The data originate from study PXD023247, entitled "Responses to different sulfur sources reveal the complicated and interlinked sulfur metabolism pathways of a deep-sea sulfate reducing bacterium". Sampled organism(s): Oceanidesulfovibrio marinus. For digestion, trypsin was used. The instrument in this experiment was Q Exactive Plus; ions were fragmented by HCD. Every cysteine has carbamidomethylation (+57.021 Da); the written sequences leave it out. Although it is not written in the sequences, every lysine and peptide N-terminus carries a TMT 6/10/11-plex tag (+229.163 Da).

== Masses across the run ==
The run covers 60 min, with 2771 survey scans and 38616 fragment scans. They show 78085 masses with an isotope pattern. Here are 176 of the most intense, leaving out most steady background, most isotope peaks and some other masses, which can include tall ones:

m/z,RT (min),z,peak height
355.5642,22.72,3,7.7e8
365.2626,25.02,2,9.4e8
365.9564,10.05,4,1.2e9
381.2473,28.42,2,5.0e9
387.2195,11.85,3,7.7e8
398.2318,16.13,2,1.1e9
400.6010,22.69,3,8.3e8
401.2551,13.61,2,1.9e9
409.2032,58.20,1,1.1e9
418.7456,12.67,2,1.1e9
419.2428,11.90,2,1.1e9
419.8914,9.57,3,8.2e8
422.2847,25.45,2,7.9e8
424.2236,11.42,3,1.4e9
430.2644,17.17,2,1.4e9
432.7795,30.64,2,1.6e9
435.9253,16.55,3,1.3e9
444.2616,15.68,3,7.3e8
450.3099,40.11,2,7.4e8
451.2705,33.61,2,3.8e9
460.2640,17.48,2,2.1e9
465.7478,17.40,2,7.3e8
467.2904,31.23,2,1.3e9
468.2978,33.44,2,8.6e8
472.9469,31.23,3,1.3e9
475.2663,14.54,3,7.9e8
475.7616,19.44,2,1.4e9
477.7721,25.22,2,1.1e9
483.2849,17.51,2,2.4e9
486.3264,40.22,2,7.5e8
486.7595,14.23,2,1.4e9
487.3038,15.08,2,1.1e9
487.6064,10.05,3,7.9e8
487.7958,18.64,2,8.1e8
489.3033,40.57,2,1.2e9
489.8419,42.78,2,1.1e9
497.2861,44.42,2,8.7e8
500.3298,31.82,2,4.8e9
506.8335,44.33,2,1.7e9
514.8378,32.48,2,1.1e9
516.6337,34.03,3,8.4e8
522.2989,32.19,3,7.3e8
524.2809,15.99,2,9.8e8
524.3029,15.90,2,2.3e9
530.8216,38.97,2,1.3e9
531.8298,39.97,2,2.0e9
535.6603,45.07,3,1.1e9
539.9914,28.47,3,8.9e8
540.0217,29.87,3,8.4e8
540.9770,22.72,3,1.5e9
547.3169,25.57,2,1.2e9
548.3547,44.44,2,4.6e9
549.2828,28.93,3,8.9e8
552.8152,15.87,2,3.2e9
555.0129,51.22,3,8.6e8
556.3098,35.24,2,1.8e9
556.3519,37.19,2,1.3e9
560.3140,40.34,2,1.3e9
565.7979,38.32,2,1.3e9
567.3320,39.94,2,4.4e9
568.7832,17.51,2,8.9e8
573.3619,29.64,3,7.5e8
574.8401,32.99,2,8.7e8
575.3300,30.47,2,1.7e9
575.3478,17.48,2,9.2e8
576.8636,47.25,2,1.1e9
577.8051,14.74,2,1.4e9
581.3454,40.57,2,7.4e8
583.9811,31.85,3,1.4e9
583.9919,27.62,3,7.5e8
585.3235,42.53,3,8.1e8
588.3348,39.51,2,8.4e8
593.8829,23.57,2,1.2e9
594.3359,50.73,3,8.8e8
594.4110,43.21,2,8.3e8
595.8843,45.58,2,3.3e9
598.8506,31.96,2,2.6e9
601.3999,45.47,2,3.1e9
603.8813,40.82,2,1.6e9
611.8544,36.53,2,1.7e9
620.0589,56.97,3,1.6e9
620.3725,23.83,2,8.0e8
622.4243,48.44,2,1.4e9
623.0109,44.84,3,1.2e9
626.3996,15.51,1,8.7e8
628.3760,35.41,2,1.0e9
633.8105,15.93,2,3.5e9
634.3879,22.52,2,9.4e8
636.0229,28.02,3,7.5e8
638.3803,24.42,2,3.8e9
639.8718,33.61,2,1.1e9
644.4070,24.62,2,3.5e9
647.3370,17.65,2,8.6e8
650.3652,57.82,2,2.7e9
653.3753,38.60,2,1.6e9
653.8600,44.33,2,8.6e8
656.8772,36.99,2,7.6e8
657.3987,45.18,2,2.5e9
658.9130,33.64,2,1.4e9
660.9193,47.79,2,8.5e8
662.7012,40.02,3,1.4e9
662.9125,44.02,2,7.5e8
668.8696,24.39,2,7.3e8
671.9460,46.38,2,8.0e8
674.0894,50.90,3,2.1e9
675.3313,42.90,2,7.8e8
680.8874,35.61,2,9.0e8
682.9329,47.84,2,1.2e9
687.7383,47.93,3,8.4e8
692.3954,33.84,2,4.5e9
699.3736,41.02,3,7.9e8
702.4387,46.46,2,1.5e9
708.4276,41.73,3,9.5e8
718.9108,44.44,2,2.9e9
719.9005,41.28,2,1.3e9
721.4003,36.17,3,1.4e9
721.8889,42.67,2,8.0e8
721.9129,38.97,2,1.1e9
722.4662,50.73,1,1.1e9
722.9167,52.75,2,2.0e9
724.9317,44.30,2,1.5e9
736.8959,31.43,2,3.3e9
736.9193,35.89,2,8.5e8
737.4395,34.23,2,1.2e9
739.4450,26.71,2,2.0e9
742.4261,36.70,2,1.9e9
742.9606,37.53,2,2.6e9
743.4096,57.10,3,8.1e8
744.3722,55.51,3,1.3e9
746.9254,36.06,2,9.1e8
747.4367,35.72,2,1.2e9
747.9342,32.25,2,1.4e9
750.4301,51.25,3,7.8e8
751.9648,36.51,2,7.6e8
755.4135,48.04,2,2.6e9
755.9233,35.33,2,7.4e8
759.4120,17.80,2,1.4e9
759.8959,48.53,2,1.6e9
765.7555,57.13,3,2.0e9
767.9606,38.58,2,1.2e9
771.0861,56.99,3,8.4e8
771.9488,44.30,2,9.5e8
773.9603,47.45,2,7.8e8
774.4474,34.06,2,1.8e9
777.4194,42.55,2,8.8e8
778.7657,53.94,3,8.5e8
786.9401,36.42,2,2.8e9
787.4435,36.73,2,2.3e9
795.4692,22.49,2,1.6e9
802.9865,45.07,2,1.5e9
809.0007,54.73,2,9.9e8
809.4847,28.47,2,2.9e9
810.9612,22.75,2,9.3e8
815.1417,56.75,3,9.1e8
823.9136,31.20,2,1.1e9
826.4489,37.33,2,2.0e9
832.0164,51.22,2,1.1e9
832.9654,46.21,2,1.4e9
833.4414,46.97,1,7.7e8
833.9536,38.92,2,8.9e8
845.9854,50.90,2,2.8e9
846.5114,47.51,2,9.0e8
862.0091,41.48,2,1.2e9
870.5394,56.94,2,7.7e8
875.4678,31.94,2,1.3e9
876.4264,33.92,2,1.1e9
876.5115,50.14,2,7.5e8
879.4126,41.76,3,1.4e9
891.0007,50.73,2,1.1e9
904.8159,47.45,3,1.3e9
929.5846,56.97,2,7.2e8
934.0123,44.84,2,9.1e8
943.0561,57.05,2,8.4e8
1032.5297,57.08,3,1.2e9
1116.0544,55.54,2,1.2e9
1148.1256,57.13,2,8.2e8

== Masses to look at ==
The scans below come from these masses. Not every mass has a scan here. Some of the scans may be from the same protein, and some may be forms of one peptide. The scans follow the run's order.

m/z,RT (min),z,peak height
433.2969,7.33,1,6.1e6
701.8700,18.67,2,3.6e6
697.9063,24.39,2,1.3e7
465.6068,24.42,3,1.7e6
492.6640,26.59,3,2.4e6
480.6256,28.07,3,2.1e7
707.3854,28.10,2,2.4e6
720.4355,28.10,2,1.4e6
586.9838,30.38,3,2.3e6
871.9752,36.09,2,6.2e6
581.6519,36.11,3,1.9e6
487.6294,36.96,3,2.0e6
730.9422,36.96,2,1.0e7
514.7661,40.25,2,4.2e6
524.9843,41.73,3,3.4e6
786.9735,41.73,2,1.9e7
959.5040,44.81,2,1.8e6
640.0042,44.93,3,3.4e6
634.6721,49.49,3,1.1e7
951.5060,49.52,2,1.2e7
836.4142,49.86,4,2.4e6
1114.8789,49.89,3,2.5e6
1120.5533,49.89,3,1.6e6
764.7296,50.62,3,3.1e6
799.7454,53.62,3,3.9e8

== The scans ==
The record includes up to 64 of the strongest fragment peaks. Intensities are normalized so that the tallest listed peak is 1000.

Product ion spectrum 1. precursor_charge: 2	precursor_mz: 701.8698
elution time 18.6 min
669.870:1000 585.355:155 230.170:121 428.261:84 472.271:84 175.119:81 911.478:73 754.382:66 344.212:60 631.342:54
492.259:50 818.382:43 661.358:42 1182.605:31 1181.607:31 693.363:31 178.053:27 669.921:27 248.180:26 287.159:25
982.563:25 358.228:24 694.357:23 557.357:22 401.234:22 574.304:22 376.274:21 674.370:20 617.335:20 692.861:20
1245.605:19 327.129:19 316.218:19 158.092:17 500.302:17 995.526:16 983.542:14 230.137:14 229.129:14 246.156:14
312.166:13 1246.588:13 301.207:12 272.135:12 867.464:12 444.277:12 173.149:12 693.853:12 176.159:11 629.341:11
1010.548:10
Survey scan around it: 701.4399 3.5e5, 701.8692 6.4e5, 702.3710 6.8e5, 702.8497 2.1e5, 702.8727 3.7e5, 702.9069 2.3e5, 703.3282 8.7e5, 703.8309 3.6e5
Peptide candidates:
1. NGALPGGDVM[Oxidation]AR (prob. 99%)
Labelled peaks:
* 158.092 = y1-NH3
* 175.119 = y1
* 229.129 = y2-NH3
* 230.170 = cleaved tag
* 246.156 = y2
* 316.218 = a1
* 327.129 = int(PGGD)
* 344.212 = b1
* 401.234 = b2
* 428.261 = y4-CH4SO
* 444.277 = a3
* 472.271 = b3
* 492.259 = y4
* 557.357 = a4
* 585.355 = b4
* 669.870 = prec-CH4SO++
* 692.861 = prec-H2O++
* 693.363 = prec-H2O++ isotope
* 754.382 = y8-CH4SO
* 818.382 = y8
* 867.464 = y9-CH4SO
* 911.478 = b8
* 995.526 = y11-CH4SO
* 1010.548 = b9

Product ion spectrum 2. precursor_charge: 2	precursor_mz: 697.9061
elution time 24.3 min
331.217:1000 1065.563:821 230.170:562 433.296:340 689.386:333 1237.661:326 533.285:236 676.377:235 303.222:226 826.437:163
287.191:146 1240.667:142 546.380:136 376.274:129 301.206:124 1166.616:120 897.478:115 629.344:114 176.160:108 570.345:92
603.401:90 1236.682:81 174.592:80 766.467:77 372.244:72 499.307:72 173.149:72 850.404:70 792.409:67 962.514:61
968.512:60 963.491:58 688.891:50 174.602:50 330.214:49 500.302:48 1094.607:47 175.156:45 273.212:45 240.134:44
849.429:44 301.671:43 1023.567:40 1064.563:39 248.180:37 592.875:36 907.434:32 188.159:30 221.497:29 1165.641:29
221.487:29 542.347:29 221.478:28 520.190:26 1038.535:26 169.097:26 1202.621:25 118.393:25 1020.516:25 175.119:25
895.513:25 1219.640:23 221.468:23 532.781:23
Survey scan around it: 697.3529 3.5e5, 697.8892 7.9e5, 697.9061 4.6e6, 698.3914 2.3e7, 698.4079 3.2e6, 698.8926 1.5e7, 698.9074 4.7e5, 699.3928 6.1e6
Peptide candidates:
1. AAQEYGIGK (prob. 99%)
Labelled peaks:
* 230.170 = cleaved tag
* 273.212 = a1
* 301.206 = b1
* 372.244 = b2
* 376.274 = y1
* 433.296 = y2
* 500.302 = b3
* 546.380 = y3
* 603.401 = y4
* 629.344 = b4
* 689.386 = prec-NH3++
* 766.467 = y5
* 792.409 = b5
* 849.429 = b6
* 895.513 = y6
* 962.514 = b7
* 1023.567 = y7
* 1094.607 = y8

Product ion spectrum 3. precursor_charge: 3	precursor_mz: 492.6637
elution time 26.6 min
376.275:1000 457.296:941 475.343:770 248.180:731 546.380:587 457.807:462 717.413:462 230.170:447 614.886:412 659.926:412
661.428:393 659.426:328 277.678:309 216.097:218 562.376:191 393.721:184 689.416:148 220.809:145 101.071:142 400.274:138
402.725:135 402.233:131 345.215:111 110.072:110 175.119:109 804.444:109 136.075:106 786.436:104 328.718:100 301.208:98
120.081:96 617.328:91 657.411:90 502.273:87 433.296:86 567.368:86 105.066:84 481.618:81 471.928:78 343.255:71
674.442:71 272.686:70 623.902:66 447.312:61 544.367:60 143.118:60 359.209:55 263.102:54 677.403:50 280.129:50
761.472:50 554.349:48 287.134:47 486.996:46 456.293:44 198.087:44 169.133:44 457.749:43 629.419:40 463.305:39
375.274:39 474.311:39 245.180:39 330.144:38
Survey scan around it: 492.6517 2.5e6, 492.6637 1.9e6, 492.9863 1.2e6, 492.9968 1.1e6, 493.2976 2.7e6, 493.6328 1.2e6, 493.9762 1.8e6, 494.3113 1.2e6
Peptide candidates:
1. IKVDSVK (prob. 99%)
Labelled peaks:
* 230.170 = cleaved tag
* 272.686 = y3-H2O++
* 343.255 = b1
* 376.275 = y1
* 457.807 = b4++
* 475.343 = y2
* 544.367 = y3-H2O
* 562.376 = y3
* 567.368 = y6++
* 677.403 = y4
Looks chimeric with: AVGPYSQAVK, charge 3, m/z 493.30; its peaks: b2 400.274, b3 457.296, y3 546.380, b4 554.349, y4 674.442, b5 717.413, y5 761.472, b6 804.444

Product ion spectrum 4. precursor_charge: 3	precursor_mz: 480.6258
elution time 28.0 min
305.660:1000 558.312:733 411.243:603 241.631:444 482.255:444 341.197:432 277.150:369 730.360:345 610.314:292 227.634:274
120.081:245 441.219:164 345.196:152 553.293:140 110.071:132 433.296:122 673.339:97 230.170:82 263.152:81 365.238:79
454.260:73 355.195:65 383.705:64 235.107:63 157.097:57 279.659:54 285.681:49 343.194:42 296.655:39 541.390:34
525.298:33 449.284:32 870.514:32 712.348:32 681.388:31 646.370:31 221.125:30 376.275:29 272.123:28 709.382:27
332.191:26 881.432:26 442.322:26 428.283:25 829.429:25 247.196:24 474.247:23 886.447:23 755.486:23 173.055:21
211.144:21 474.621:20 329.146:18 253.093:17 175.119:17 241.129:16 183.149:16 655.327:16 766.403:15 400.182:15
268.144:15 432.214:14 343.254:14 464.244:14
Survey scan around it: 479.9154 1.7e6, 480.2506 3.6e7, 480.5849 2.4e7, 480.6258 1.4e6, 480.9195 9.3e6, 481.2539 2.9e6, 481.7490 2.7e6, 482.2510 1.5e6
Peptide candidates:
1. LVVVDDHGK (prob. 90%)
Labelled peaks:
* 110.071 = immonium H
* 230.170 = cleaved tag
* 285.681 = y3++
* 343.194 = y4++
* 343.254 = b1
* 376.275 = y1
* 433.296 = y2
* 442.322 = b2
* 474.621 = prec-H2O+++
* 541.390 = b3
* 755.486 = b5
* 870.514 = b6

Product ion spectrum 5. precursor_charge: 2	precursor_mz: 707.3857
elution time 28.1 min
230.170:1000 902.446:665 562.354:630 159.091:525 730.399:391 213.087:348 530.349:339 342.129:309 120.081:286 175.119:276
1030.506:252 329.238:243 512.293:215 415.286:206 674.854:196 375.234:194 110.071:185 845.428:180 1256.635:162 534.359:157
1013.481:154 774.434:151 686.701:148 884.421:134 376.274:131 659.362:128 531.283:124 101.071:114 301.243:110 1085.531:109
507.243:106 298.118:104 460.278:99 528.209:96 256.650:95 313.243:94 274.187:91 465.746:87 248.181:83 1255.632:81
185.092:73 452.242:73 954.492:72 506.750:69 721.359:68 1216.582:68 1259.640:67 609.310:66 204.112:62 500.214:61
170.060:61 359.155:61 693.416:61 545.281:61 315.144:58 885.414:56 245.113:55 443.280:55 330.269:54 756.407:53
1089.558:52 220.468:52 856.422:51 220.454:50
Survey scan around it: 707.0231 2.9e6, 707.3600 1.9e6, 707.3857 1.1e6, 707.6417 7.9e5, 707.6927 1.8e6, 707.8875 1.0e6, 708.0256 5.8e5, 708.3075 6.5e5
Peptide candidates:
1. VMCTYPGK (prob. 90%)
Labelled peaks:
* 230.170 = cleaved tag
* 301.243 = a1
* 329.238 = b1
* 376.274 = y1
* 415.286 = y2-H2O
* 460.278 = b2
* 530.349 = y3
* 693.416 = y4
* 721.359 = b4
* 856.422 = a5
* 884.421 = b5
* 954.492 = y6
* 1085.531 = y7

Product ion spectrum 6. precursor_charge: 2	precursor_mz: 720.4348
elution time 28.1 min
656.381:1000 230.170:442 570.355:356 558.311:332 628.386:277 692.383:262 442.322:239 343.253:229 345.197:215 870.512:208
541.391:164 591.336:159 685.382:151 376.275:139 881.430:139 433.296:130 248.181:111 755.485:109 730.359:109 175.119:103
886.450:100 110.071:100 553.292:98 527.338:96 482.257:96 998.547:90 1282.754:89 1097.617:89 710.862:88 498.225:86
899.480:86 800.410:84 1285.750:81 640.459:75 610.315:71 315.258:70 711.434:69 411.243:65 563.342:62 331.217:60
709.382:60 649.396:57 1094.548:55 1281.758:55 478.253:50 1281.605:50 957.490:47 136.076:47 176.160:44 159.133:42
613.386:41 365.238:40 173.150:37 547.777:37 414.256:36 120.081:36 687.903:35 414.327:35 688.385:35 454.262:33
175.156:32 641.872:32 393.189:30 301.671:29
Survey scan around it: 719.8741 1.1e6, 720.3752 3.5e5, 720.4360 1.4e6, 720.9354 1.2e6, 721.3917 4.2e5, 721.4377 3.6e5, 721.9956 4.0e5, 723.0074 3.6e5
Same neutral mass as scan 4, at another charge and at about the same time. The peaks in common include scan 4's b1, b2, b3, b5, b6, y1 and y2.
Peptide candidates:
1. LVVVDDHGK (prob. 99%)
Labelled peaks:
* 110.071 = immonium H
* 230.170 = cleaved tag
* 315.258 = a1
* 343.253 = b1
* 376.275 = y1
* 414.327 = a2
* 433.296 = y2
* 442.322 = b2
* 541.391 = b3
* 570.355 = y3
* 640.459 = b4
* 685.382 = y4
* 711.434 = prec-H2O++
* 755.485 = b5
* 800.410 = y5
* 870.512 = b6
* 899.480 = y6
* 998.547 = y7
* 1097.617 = y8

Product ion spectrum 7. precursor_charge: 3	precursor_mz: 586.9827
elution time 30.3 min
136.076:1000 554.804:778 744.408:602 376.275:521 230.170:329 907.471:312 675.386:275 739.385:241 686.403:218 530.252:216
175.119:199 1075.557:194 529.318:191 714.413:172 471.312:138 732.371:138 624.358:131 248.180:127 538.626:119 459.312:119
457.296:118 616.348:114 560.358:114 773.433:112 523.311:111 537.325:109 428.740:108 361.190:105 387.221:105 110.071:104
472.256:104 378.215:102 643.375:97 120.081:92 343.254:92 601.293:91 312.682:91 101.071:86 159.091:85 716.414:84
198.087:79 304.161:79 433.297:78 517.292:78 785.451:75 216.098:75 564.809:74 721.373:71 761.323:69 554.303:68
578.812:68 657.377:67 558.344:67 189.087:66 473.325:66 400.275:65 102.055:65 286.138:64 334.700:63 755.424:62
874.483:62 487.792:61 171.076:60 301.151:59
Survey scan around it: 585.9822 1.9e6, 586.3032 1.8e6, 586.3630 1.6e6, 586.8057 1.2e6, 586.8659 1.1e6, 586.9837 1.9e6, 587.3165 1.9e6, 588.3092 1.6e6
Peptide candidates:
1. GLESQYIDTM[Oxidation]K (prob. 99%)
Labelled peaks:
* 101.071 = immonium Q
* 102.055 = immonium E
* 136.076 = immonium Y
* 230.170 = cleaved tag
* 312.682 = y3++
* 361.190 = y4-H2O++
* 376.275 = y1
* 400.275 = b2
* 459.312 = y2-CH4SO
* 523.311 = y2
* 529.318 = b3
* 560.358 = y3-CH4SO
* 616.348 = b4
* 624.358 = y3
* 675.386 = y4-CH4SO
* 716.414 = a5
* 721.373 = y4-H2O
* 739.385 = y4
* 744.408 = b5
* 907.471 = b6

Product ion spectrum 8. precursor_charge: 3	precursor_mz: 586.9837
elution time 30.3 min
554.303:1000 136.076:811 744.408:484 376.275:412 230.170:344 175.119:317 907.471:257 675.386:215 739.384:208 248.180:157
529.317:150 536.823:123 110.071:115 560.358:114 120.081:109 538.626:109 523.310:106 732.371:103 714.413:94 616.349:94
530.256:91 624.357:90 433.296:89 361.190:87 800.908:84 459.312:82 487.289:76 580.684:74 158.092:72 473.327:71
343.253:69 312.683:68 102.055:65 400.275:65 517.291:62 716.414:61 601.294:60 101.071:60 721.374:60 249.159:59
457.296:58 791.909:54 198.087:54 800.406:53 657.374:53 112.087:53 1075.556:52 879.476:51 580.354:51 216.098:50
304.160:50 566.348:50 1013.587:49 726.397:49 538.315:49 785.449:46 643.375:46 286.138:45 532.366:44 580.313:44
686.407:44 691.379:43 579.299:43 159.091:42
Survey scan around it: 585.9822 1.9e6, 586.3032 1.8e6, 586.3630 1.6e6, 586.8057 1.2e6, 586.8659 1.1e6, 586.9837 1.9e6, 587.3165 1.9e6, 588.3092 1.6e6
Same precursor as scan 7 and at about the same time. Shared peaks include that scan's b4, b5, b6, y1, y2, y3, y3++ and y4.
Peptide candidates:
1. GLESQYIDTM[Oxidation]K (prob. 99%)
Labelled peaks:
* 101.071 = immonium Q
* 102.055 = immonium E
* 136.076 = immonium Y
* 230.170 = cleaved tag
* 312.683 = y3++
* 361.190 = y4-H2O++
* 376.275 = y1
* 400.275 = b2
* 459.312 = y2-CH4SO
* 523.310 = y2
* 529.317 = b3
* 560.358 = y3-CH4SO
* 616.349 = b4
* 624.357 = y3
* 675.386 = y4-CH4SO
* 716.414 = a5
* 721.374 = y4-H2O
* 726.397 = b5-H2O
* 739.384 = y4
* 744.408 = b5
* 879.476 = a6
* 907.471 = b6

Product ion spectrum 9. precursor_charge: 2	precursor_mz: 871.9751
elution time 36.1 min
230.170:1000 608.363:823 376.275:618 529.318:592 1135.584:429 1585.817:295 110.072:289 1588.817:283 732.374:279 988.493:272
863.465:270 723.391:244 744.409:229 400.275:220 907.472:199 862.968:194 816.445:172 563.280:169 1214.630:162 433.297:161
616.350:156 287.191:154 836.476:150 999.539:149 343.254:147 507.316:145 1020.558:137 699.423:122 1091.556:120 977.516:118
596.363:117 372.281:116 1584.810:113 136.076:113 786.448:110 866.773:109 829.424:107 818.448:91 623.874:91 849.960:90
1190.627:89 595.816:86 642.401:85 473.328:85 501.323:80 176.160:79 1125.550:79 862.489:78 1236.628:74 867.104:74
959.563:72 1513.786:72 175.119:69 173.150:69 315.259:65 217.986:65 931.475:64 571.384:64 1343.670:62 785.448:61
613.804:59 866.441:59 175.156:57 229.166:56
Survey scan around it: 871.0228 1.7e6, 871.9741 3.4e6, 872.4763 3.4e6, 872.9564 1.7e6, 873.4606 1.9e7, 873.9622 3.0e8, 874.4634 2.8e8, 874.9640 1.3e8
Against scan 7, this peptide measures about 15.99 Da lighter. Recurring here: that scan's b2, b3, b4, b5, b6 and y1. Moved by the same mass: scan 7's y2 to 507.316, y3 to 608.363, y4 to 723.391.
Peptide candidates:
1. GLESQYIDTMK (prob. 99%)
Labelled peaks:
* 136.076 = immonium Y
* 230.170 = cleaved tag
* 287.191 = b1
* 372.281 = a2
* 376.275 = y1
* 400.275 = b2
* 501.323 = a3
* 507.316 = y2
* 529.318 = b3
* 608.363 = y3
* 616.350 = b4
* 723.391 = y4
* 744.409 = b5
* 836.476 = y5
* 862.968 = prec-H2O++
* 863.465 = prec-NH3++
* 907.472 = b6
* 999.539 = y6
* 1020.558 = b7
* 1135.584 = b8
* 1214.630 = y8
* 1236.628 = b9
* 1343.670 = y9

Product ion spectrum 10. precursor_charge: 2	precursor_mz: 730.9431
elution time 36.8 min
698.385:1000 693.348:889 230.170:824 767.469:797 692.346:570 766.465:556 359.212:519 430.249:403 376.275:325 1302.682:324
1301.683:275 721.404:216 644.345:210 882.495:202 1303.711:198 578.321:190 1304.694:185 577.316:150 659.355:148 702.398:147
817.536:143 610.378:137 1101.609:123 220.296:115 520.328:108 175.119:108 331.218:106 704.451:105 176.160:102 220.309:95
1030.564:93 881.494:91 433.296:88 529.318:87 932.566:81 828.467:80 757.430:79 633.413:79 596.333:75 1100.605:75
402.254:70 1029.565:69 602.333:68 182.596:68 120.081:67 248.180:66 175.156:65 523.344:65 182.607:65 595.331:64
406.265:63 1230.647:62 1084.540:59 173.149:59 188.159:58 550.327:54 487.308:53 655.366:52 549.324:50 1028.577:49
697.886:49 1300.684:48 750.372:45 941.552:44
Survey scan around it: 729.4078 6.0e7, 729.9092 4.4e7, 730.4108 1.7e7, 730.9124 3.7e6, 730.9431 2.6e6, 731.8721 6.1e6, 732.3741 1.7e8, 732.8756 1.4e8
Peptide candidates:
1. EAVDIALSGK (prob. 99%)
Labelled peaks:
* 230.170 = cleaved tag
* 331.218 = a1
* 359.212 = b1
* 376.275 = y1
* 402.254 = a2
* 430.249 = b2
* 433.296 = y2
* 520.328 = y3
* 529.318 = b3
* 633.413 = y4
* 644.345 = b4
* 704.451 = y5
* 757.430 = b5
* 817.536 = y6
* 828.467 = b6
* 932.566 = y7
* 941.552 = b7
* 1028.577 = b8

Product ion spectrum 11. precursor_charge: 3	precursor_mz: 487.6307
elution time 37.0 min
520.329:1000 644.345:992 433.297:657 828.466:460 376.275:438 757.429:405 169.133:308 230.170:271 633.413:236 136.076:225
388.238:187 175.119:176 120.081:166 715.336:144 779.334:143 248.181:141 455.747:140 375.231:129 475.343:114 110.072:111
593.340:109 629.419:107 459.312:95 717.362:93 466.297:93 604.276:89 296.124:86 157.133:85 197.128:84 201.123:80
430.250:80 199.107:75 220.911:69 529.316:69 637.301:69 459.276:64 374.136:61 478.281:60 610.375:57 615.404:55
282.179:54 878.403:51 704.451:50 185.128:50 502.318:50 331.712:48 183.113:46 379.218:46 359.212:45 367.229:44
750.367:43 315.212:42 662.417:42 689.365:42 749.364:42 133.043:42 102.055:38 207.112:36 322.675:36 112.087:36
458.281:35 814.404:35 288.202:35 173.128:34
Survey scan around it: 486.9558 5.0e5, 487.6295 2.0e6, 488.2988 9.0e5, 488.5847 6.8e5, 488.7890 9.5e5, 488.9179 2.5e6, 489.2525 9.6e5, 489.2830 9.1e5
Same neutral mass as scan 10, in a different charge state and at about the same time. Shared peaks include scan 10's b4, b5, b6, y1, y2, y3, y4 and y5.
Peptide candidates:
1. EAVDIALSGK (prob. 99%)
Labelled peaks:
* 102.055 = immonium E
* 157.133 = int(IA-CO)
* 173.128 = int(LS-CO)
* 183.113 = int(LS-H2O)
* 185.128 = int(IA)
* 201.123 = int(LS)
* 230.170 = cleaved tag
* 359.212 = b1
* 376.275 = y1
* 430.250 = b2
* 433.297 = y2
* 502.318 = y3-H2O
* 520.329 = y3
* 529.316 = b3
* 615.404 = y4-H2O
* 633.413 = y4
* 644.345 = b4
* 704.451 = y5
* 757.429 = b5
* 828.466 = b6

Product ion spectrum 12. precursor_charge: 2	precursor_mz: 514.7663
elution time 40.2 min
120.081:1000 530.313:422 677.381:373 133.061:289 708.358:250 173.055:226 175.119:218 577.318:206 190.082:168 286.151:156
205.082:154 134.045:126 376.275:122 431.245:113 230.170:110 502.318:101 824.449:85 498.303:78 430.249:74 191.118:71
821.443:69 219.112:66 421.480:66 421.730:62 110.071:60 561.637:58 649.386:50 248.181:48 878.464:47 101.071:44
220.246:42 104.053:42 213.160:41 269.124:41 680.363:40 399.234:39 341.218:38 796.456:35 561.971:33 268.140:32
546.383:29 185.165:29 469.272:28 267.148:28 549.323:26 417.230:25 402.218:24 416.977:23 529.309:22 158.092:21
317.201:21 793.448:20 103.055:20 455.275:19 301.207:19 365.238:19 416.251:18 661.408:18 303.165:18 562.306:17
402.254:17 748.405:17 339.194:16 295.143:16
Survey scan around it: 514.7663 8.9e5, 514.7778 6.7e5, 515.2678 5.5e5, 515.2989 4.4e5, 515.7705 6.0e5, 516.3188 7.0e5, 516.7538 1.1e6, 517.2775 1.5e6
Peptide candidates:
1. SNVFFAD (prob. 98%)
Labelled peaks:
* 120.081 = immonium F
* 134.045 = y1
* 191.118 = int(FA-CO)
* 205.082 = y2
* 219.112 = int(FA)
* 230.170 = cleaved tag
* 267.148 = int(FF-CO)
* 295.143 = int(FF)
* 317.201 = b1
* 431.245 = b2
* 502.318 = a3
* 530.313 = b3
* 649.386 = a4
* 677.381 = b4
* 796.456 = a5
* 824.449 = b5
* 878.464 = b6-NH3

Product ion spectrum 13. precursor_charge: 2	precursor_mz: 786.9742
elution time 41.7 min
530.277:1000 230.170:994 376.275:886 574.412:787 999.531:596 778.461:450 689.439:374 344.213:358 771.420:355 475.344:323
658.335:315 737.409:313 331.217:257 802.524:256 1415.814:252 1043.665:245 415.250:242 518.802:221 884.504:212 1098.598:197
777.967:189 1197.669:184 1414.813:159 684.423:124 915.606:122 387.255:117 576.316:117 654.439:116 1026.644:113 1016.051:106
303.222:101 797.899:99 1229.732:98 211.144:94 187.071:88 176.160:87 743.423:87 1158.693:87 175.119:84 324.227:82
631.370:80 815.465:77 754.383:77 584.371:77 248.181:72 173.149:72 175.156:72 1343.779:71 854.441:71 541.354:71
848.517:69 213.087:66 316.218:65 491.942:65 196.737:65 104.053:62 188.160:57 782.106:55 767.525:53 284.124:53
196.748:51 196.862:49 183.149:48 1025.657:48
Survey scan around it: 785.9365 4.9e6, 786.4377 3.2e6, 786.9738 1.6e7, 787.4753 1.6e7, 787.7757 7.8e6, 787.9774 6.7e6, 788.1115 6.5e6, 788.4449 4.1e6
Peptide candidates:
1. NADQLIDVVK (prob. 99%)
Labelled peaks:
* 187.071 = int(AD)
* 230.170 = cleaved tag
* 316.218 = a1
* 344.213 = b1
* 376.275 = y1
* 387.255 = a2
* 415.250 = b2
* 475.344 = y2
* 530.277 = b3
* 574.412 = y3
* 658.335 = b4
* 689.439 = y4
* 743.423 = a5
* 771.420 = b5
* 777.967 = prec-H2O++
* 778.461 = prec-NH3++
* 802.524 = y5
* 884.504 = b6
* 915.606 = y6
* 999.531 = b7
* 1025.657 = y7-H2O
* 1026.644 = y7-NH3
* 1043.665 = y7
* 1098.598 = b8
* 1158.693 = y8
* 1197.669 = b9
* 1229.732 = y9

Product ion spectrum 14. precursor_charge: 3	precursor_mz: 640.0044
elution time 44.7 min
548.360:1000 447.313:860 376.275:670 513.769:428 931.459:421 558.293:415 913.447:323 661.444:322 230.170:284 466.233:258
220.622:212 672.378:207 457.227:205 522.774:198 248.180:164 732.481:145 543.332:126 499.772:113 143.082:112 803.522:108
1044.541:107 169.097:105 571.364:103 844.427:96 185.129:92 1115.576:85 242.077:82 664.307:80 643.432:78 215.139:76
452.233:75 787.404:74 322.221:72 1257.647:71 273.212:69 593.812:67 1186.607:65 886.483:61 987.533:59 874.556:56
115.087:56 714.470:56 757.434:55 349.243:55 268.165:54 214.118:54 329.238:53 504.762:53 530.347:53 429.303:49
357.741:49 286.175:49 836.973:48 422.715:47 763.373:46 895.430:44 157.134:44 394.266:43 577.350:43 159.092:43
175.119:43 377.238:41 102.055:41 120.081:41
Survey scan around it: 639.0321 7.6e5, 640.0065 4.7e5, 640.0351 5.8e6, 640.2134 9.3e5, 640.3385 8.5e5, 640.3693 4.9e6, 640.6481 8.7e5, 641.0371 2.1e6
Peptide candidates:
1. VLEWETPAVAEAAM[Oxidation]R (prob. 99%)
Labelled peaks:
* 102.055 = immonium E
* 159.092 = immonium W
* 175.119 = y1
* 230.170 = cleaved tag
* 329.238 = b1
* 457.227 = y9-H2O++
* 466.233 = y9++
* 571.364 = b3
* 664.307 = y6
* 757.434 = b4
* 763.373 = y7
* 886.483 = b5
* 913.447 = y9-H2O
* 931.459 = y9
* 987.533 = b6

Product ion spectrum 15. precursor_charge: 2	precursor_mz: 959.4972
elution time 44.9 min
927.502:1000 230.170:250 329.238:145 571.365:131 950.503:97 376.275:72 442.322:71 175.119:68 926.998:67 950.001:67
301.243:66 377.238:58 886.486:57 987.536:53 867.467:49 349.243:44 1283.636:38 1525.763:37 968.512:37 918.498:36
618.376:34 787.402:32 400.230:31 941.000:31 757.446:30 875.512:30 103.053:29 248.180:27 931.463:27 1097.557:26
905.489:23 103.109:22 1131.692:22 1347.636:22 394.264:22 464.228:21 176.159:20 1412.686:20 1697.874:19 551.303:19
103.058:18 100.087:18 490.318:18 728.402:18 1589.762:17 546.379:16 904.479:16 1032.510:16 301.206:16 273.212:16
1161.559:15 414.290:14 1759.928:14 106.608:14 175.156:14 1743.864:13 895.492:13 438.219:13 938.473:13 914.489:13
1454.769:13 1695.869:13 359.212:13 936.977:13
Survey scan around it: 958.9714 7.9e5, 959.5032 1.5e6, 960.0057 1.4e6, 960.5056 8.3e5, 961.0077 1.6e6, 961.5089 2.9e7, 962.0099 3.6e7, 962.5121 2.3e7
The same neutral mass as scan 14, in a different charge state and at about the same time. Shared peaks include that scan's b1, b3, b4, b5, b6, y1 and y9.
Peptide candidates:
1. VLEWETPAVAEAAM[Oxidation]R (prob. 90%)
Labelled peaks:
* 175.119 = y1
* 230.170 = cleaved tag
* 301.243 = a1
* 329.238 = b1
* 400.230 = y4-CH4SO
* 442.322 = b2
* 464.228 = y4
* 571.365 = b3
* 757.446 = b4
* 867.467 = y9-CH4SO
* 886.486 = b5
* 927.502 = prec-CH4SO++
* 931.463 = y9
* 950.503 = prec-H2O++
* 968.512 = y10-CH4SO
* 987.536 = b6
* 1032.510 = y10
* 1097.557 = y11-CH4SO
* 1161.559 = y11
* 1283.636 = y12-CH4SO
* 1347.636 = y12
* 1412.686 = y13-CH4SO
* 1454.769 = b11
* 1525.763 = y14-CH4SO
* 1589.762 = y14

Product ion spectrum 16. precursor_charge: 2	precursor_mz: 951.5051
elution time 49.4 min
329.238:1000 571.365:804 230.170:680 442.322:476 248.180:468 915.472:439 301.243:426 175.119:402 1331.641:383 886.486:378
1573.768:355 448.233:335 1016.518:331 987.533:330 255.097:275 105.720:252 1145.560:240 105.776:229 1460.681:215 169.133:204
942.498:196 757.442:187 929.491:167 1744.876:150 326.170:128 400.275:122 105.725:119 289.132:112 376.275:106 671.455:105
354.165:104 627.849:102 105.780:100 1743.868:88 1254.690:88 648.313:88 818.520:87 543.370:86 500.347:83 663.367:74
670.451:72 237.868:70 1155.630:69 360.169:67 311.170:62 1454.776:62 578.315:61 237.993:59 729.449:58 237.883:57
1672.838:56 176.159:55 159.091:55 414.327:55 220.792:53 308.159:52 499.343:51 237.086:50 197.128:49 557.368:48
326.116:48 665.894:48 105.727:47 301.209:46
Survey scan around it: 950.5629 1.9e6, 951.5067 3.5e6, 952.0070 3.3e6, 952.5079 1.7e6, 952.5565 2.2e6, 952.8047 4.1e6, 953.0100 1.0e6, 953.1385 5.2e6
Relative to scan 15, this peptide measures about 15.98 Da lighter. The peaks in common include scan 15's b1, b2, b3, b4, b5, b6, b11 and y1. Moved by the same mass: scan 15's y4 to 448.233, y9 to 915.472, y10 to 1016.518, y11 to 1145.560, y12 to 1331.641.
Peptide candidates:
1. VLEWETPAVAEAAMR (prob. 99%)
Labelled peaks:
* 159.091 = immonium W
* 175.119 = y1
* 230.170 = cleaved tag
* 289.132 = y2-NH3
* 301.243 = a1
* 329.238 = b1
* 360.169 = y3-NH3
* 414.327 = a2
* 442.322 = b2
* 448.233 = y4
* 543.370 = a3
* 571.365 = b3
* 648.313 = y6
* 729.449 = a4
* 757.442 = b4
* 886.486 = b5
* 915.472 = y9
* 942.498 = prec-H2O++
* 987.533 = b6
* 1016.518 = y10
* 1145.560 = y11
* 1155.630 = b8
* 1254.690 = b9
* 1331.641 = y12
* 1454.776 = b11
* 1460.681 = y13
* 1573.768 = y14

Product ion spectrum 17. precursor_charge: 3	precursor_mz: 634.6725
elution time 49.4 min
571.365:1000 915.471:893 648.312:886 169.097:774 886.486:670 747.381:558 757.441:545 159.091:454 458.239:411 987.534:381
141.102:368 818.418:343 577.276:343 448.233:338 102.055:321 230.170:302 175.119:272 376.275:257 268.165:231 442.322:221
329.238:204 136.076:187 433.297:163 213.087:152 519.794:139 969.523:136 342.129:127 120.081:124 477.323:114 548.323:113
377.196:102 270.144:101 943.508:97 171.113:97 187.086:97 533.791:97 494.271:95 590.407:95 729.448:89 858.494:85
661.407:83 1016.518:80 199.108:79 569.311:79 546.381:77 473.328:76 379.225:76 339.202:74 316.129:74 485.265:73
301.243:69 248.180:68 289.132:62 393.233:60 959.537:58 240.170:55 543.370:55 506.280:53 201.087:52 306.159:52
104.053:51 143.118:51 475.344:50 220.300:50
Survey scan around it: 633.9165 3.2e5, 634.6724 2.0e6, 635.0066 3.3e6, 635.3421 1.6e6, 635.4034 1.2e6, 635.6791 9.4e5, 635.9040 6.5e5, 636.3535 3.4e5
The same neutral mass as scan 16, at another charge and at about the same time. Shared peaks include scan 16's b4, b5, b6, y1, y4, y6, y9 and y10.
Peptide candidates:
1. VLEWETPAVAEAAMR (prob. 99%)
Labelled peaks:
* 102.055 = immonium E
* 104.053 = immonium M
* 141.102 = int(PA-CO)
* 143.118 = int(AV-CO)
* 159.091 = immonium W
* 169.097 = int(PA)
* 171.113 = int(AV)
* 175.119 = y1
* 199.108 = int(TP)
* 201.087 = int(AE)
* 230.170 = cleaved tag
* 268.165 = int(PAV)
* 270.144 = int(TPA)
* 289.132 = y2-NH3
* 301.243 = a1
* 306.159 = y2
* 316.129 = int(EW)
* 329.238 = b1
* 339.202 = int(PAVA)
* 377.196 = y3
* 442.322 = b2
* 448.233 = y4
* 458.239 = y9++
* 543.370 = a3
* 571.365 = b3
* 577.276 = y5
* 648.312 = y6
* 729.448 = a4
* 747.381 = y7
* 757.441 = b4
* 818.418 = y8
* 858.494 = a5
* 886.486 = b5
* 915.471 = y9
* 959.537 = a6
* 969.523 = b6-H2O
* 987.534 = b6
* 1016.518 = y10

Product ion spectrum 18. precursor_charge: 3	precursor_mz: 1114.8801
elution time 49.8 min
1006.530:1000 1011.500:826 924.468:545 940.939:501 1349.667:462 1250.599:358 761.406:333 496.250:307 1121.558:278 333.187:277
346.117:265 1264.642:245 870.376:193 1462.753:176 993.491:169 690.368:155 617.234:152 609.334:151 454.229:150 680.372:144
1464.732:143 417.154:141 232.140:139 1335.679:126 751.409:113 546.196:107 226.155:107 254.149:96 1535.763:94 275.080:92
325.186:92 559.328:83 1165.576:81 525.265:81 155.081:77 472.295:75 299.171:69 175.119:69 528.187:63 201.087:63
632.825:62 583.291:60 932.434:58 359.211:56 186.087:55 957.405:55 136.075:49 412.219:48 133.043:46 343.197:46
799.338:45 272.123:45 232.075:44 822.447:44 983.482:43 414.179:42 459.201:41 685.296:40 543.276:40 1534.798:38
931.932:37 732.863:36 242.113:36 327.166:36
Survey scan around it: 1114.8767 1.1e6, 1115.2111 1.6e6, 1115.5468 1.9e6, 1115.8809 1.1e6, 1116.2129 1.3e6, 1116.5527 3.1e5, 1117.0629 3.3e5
Peptide candidates:
1. ELSMAYSPGVAEACNAIVEDPSAAALYTGR (prob. 99%)
Labelled peaks:
* 133.043 = immonium C(cam)
* 136.075 = immonium Y
* 155.081 = int(PG)
* 175.119 = y1
* 186.087 = int(NA)
* 201.087 = int(AE)
* 232.075 = int(AC)
* 232.140 = y2
* 242.113 = int(SPG)
* 254.149 = int(PGV)
* 272.123 = int(AEA)
* 275.080 = int(CN)
* 299.171 = int(NAI)
* 325.186 = int(PGVA)
* 327.166 = int(PSAA)
* 333.187 = y3
* 346.117 = int(ACN)
* 359.211 = b1
* 417.154 = int(ACNA)
* 454.229 = int(PGVAE)
* 459.201 = int(CNAI)
* 472.295 = b2
* 496.250 = y4
* 525.265 = int(PGVAEA)
* 559.328 = b3
* 609.334 = y5
* 680.372 = y6
* 690.368 = b4
* 751.409 = y7
* 761.406 = b5
* 822.447 = y8
* 924.468 = b6
* 993.491 = b7-H2O
* 1006.530 = y10
* 1011.500 = b7
* 1121.558 = y11
* 1165.576 = b9
* 1250.599 = y12
* 1264.642 = b10
* 1335.679 = b11
* 1349.667 = y13
* 1462.753 = y14
* 1464.732 = b12
* 1535.763 = b13

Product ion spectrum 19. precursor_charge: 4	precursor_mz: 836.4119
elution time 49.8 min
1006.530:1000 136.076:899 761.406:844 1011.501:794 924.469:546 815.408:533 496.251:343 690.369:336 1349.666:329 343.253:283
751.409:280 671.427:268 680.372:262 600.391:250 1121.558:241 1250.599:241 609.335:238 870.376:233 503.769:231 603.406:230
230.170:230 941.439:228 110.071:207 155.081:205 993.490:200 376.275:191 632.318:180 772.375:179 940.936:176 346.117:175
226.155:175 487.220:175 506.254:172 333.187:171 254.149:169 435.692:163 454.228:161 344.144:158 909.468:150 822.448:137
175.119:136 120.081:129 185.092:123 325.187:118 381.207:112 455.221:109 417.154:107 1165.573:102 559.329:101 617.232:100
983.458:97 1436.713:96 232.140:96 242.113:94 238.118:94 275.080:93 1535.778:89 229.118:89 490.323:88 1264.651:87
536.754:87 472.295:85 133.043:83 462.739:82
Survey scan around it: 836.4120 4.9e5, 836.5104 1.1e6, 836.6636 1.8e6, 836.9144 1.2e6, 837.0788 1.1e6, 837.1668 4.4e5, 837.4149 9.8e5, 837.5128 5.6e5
Same neutral mass as scan 18, in a different charge state and at about the same time. Recurring here: scan 18's y5, y6, y7, y8, y10, y11, y12 and y13.
Peptide candidates:
1. ELSMAYSPGVAEACNAIVEDPSAAALYTGR (prob. 90%)
2. LESMAYSPGVAEACNAIVEDPSAAALYTGR (prob. 5%)
The order of two neighbouring residues is in doubt.
Labelled peaks, assuming the first:
* 133.043 = immonium C(cam)
* 136.076 = immonium Y
* 155.081 = int(PG)
* 175.119 = y1
* 185.092 = int(SP)
* 229.118 = int(VE)
* 230.170 = cleaved tag
* 232.140 = y2
* 242.113 = int(SPG)
* 254.149 = int(PGV)
* 275.080 = int(CN)
* 325.187 = int(PGVA)
* 333.187 = y3
* 344.144 = int(VED)
* 346.117 = int(ACN)
* 417.154 = int(ACNA)
* 454.228 = int(PGVAE)
* 472.295 = b2
* 496.251 = y4
* 503.769 = y10++
* 559.329 = b3
* 609.335 = y5
* 680.372 = y6
* 690.369 = b4
* 751.409 = y7
* 761.406 = b5
* 815.408 = y16-H2O++
* 822.448 = y8
* 924.469 = b6
* 993.490 = b7-H2O
* 1006.530 = y10
* 1011.501 = b7
* 1121.558 = y11
* 1165.573 = b9
* 1250.599 = y12
* 1264.651 = b10
* 1349.666 = y13

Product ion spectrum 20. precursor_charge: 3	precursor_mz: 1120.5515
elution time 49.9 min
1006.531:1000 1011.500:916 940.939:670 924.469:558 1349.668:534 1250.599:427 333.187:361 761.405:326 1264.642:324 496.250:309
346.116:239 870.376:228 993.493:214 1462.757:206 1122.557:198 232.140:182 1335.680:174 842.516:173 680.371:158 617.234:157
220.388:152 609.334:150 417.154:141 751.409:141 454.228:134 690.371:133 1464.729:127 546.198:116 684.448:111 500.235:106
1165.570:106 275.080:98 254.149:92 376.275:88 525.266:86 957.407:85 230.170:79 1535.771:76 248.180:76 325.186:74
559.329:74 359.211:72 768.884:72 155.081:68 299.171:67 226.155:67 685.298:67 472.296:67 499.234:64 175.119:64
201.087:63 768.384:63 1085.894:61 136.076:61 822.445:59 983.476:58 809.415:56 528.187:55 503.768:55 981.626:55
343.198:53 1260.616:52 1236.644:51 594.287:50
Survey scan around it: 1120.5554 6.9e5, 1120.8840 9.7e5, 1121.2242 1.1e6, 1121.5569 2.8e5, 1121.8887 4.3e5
Peptide candidates:
1. ELSMAYSP[Oxidation]GVAEACNAIVEDPSAAALYTGR selected as M+1 (prob. 85%)
2. something unlisted (prob. 15%)
Labelled peaks:
* 136.076 = immonium Y
* 175.119 = y1
* 201.087 = int(SP[Oxidation])
* 230.170 = cleaved tag
* 232.140 = y2
* 275.080 = int(CN)
* 299.171 = int(NAI)
* 333.187 = y3
* 346.116 = int(ACN)
* 359.211 = b1
* 417.154 = int(ACNA)
* 472.296 = b2
* 496.250 = y4
* 503.768 = y10++
* 559.329 = b3
* 609.334 = y5
* 680.371 = y6
* 690.371 = b4
* 751.409 = y7
* 761.405 = b5
* 822.445 = y8
* 924.469 = b6
* 993.493 = b7-H2O
* 1006.531 = y10
* 1011.500 = b7
* 1250.599 = y12
* 1349.668 = y13
* 1462.757 = y14

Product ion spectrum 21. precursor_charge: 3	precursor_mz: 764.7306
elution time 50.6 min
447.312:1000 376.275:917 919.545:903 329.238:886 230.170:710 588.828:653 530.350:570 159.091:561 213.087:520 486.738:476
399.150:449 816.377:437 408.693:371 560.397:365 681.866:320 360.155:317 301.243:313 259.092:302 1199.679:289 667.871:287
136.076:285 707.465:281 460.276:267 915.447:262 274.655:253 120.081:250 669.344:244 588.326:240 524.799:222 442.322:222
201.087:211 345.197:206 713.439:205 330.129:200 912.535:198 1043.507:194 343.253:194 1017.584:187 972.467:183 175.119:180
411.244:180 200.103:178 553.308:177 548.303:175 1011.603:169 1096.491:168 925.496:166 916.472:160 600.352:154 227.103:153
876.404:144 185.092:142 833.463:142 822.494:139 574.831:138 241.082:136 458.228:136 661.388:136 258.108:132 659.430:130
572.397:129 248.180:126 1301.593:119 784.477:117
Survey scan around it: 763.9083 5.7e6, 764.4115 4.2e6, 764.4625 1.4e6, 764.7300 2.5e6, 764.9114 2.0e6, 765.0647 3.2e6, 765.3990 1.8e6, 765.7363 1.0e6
Peptide candidates:
1. YEFM[Oxidation]VGAEEAPDFLAK selected as M+1 (prob. 99%)
Labelled peaks:
* 120.081 = immonium F
* 136.076 = immonium Y
* 230.170 = cleaved tag
* 258.108 = int(GAE)
* 330.129 = int(AEE)
* 360.155 = int(PDF)
* 376.275 = y1
* 447.312 = y2
* 460.276 = y6++
* 560.397 = y3
* 669.344 = b3
* 707.465 = y4
* 816.377 = b4
* 822.494 = y5
* 915.447 = b5
* 919.545 = y6
* 972.467 = b6
* 1043.507 = b7
* 1301.593 = b9

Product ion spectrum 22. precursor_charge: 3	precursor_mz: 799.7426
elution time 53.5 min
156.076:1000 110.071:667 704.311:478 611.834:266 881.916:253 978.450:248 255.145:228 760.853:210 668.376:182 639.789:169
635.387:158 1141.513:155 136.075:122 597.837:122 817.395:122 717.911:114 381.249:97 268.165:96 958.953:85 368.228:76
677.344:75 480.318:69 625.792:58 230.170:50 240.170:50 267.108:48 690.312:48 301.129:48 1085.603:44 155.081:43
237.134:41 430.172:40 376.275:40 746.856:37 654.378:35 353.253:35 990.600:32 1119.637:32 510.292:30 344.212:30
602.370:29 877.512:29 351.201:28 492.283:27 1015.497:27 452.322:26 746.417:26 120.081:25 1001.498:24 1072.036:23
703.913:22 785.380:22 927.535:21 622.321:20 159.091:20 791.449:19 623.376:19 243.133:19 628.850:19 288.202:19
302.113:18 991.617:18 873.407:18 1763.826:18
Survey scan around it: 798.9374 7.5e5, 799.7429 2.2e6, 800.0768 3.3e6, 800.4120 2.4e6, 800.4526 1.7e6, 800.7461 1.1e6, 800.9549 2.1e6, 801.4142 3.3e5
Peptide candidates: unidentified

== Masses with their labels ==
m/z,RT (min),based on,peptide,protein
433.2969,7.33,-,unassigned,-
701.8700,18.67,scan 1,NGALPGGDVM[Oxidation]AR,GAK system XXXCH domain-containing protein (A0A6P1ZH89)
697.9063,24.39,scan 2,AAQEYGIGK,GAK system XXXCH domain-containing protein (A0A6P1ZH89)
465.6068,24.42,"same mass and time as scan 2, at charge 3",AAQEYGIGK,GAK system XXXCH domain-containing protein (A0A6P1ZH89)
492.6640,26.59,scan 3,IKVDSVK,Thiamine-binding protein (A0A6P1ZE65)
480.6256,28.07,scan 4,LVVVDDHGK,Diguanylate cyclase (A0ABX6NE13)
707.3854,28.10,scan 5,VMCTYPGK,GAK system XXXCH domain-containing protein (A0A6P1ZH89)
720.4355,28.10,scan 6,LVVVDDHGK,Diguanylate cyclase (A0ABX6NE13)
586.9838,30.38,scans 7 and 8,GLESQYIDTM[Oxidation]K,Diguanylate cyclase (A0ABX6NE13)
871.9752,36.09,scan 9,GLESQYIDTMK,Diguanylate cyclase (A0ABX6NE13)
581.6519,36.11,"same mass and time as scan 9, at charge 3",GLESQYIDTMK,Diguanylate cyclase (A0ABX6NE13)
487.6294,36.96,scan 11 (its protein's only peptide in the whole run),EAVDIALSGK,Uncharacterized protein (A0ABX6NAV4) (rests on one peptide)
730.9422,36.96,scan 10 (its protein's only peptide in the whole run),EAVDIALSGK,Uncharacterized protein (A0ABX6NAV4) (rests on one peptide)
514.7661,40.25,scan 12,SNVFFAD,Diguanylate cyclase (A0ABX6NE13)
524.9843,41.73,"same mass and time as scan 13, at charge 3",NADQLIDVVK,Malate dehydrogenase (A0ABX6NGR0)
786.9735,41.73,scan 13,NADQLIDVVK,Malate dehydrogenase (A0ABX6NGR0)
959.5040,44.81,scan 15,VLEWETPAVAEAAM[Oxidation]R,Malate dehydrogenase (A0ABX6NGR0)
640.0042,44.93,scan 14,VLEWETPAVAEAAM[Oxidation]R,Malate dehydrogenase (A0ABX6NGR0)
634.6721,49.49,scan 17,VLEWETPAVAEAAMR,Malate dehydrogenase (A0ABX6NGR0)
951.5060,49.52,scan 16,VLEWETPAVAEAAMR,Malate dehydrogenase (A0ABX6NGR0)
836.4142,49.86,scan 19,ELSMAYSPGVAEACNAIVEDPSAAALYTGR,Malate dehydrogenase (A0ABX6NGR0)
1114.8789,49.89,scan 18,ELSMAYSPGVAEACNAIVEDPSAAALYTGR,Malate dehydrogenase (A0ABX6NGR0)
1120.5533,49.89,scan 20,ELSMAYSP[Oxidation]GVAEACNAIVEDPSAAALYTGR selected as M+1,Malate dehydrogenase (A0ABX6NGR0)
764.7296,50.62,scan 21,YEFM[Oxidation]VGAEEAPDFLAK selected as M+1,GAK system XXXCH domain-containing protein (A0A6P1ZH89)
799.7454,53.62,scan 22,unassigned,-

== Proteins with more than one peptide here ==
- Scans 1, 2, 5 and 21: 4 peptides of GAK system XXXCH domain-containing protein (DQK91_12515, A0A6P1ZH89). These scans cover residues 9-24, 84-92, 118-129 and 136-143 of its 189 residues.
- Scans 4, 6, 7, 8, 9 and 12: 3 peptides of Diguanylate cyclase (E8L03_03455, A0ABX6NE13). These scans cover residues 232-240, 253-263 and 572-578 of its 578 residues.
- Scans 13, 14, 15, 16, 17, 18, 19 and 20: 3 peptides of Malate dehydrogenase (E8L03_13145, A0ABX6NGR0). These scans cover residues 34-63, 115-124 and 385-399 of its 436 residues.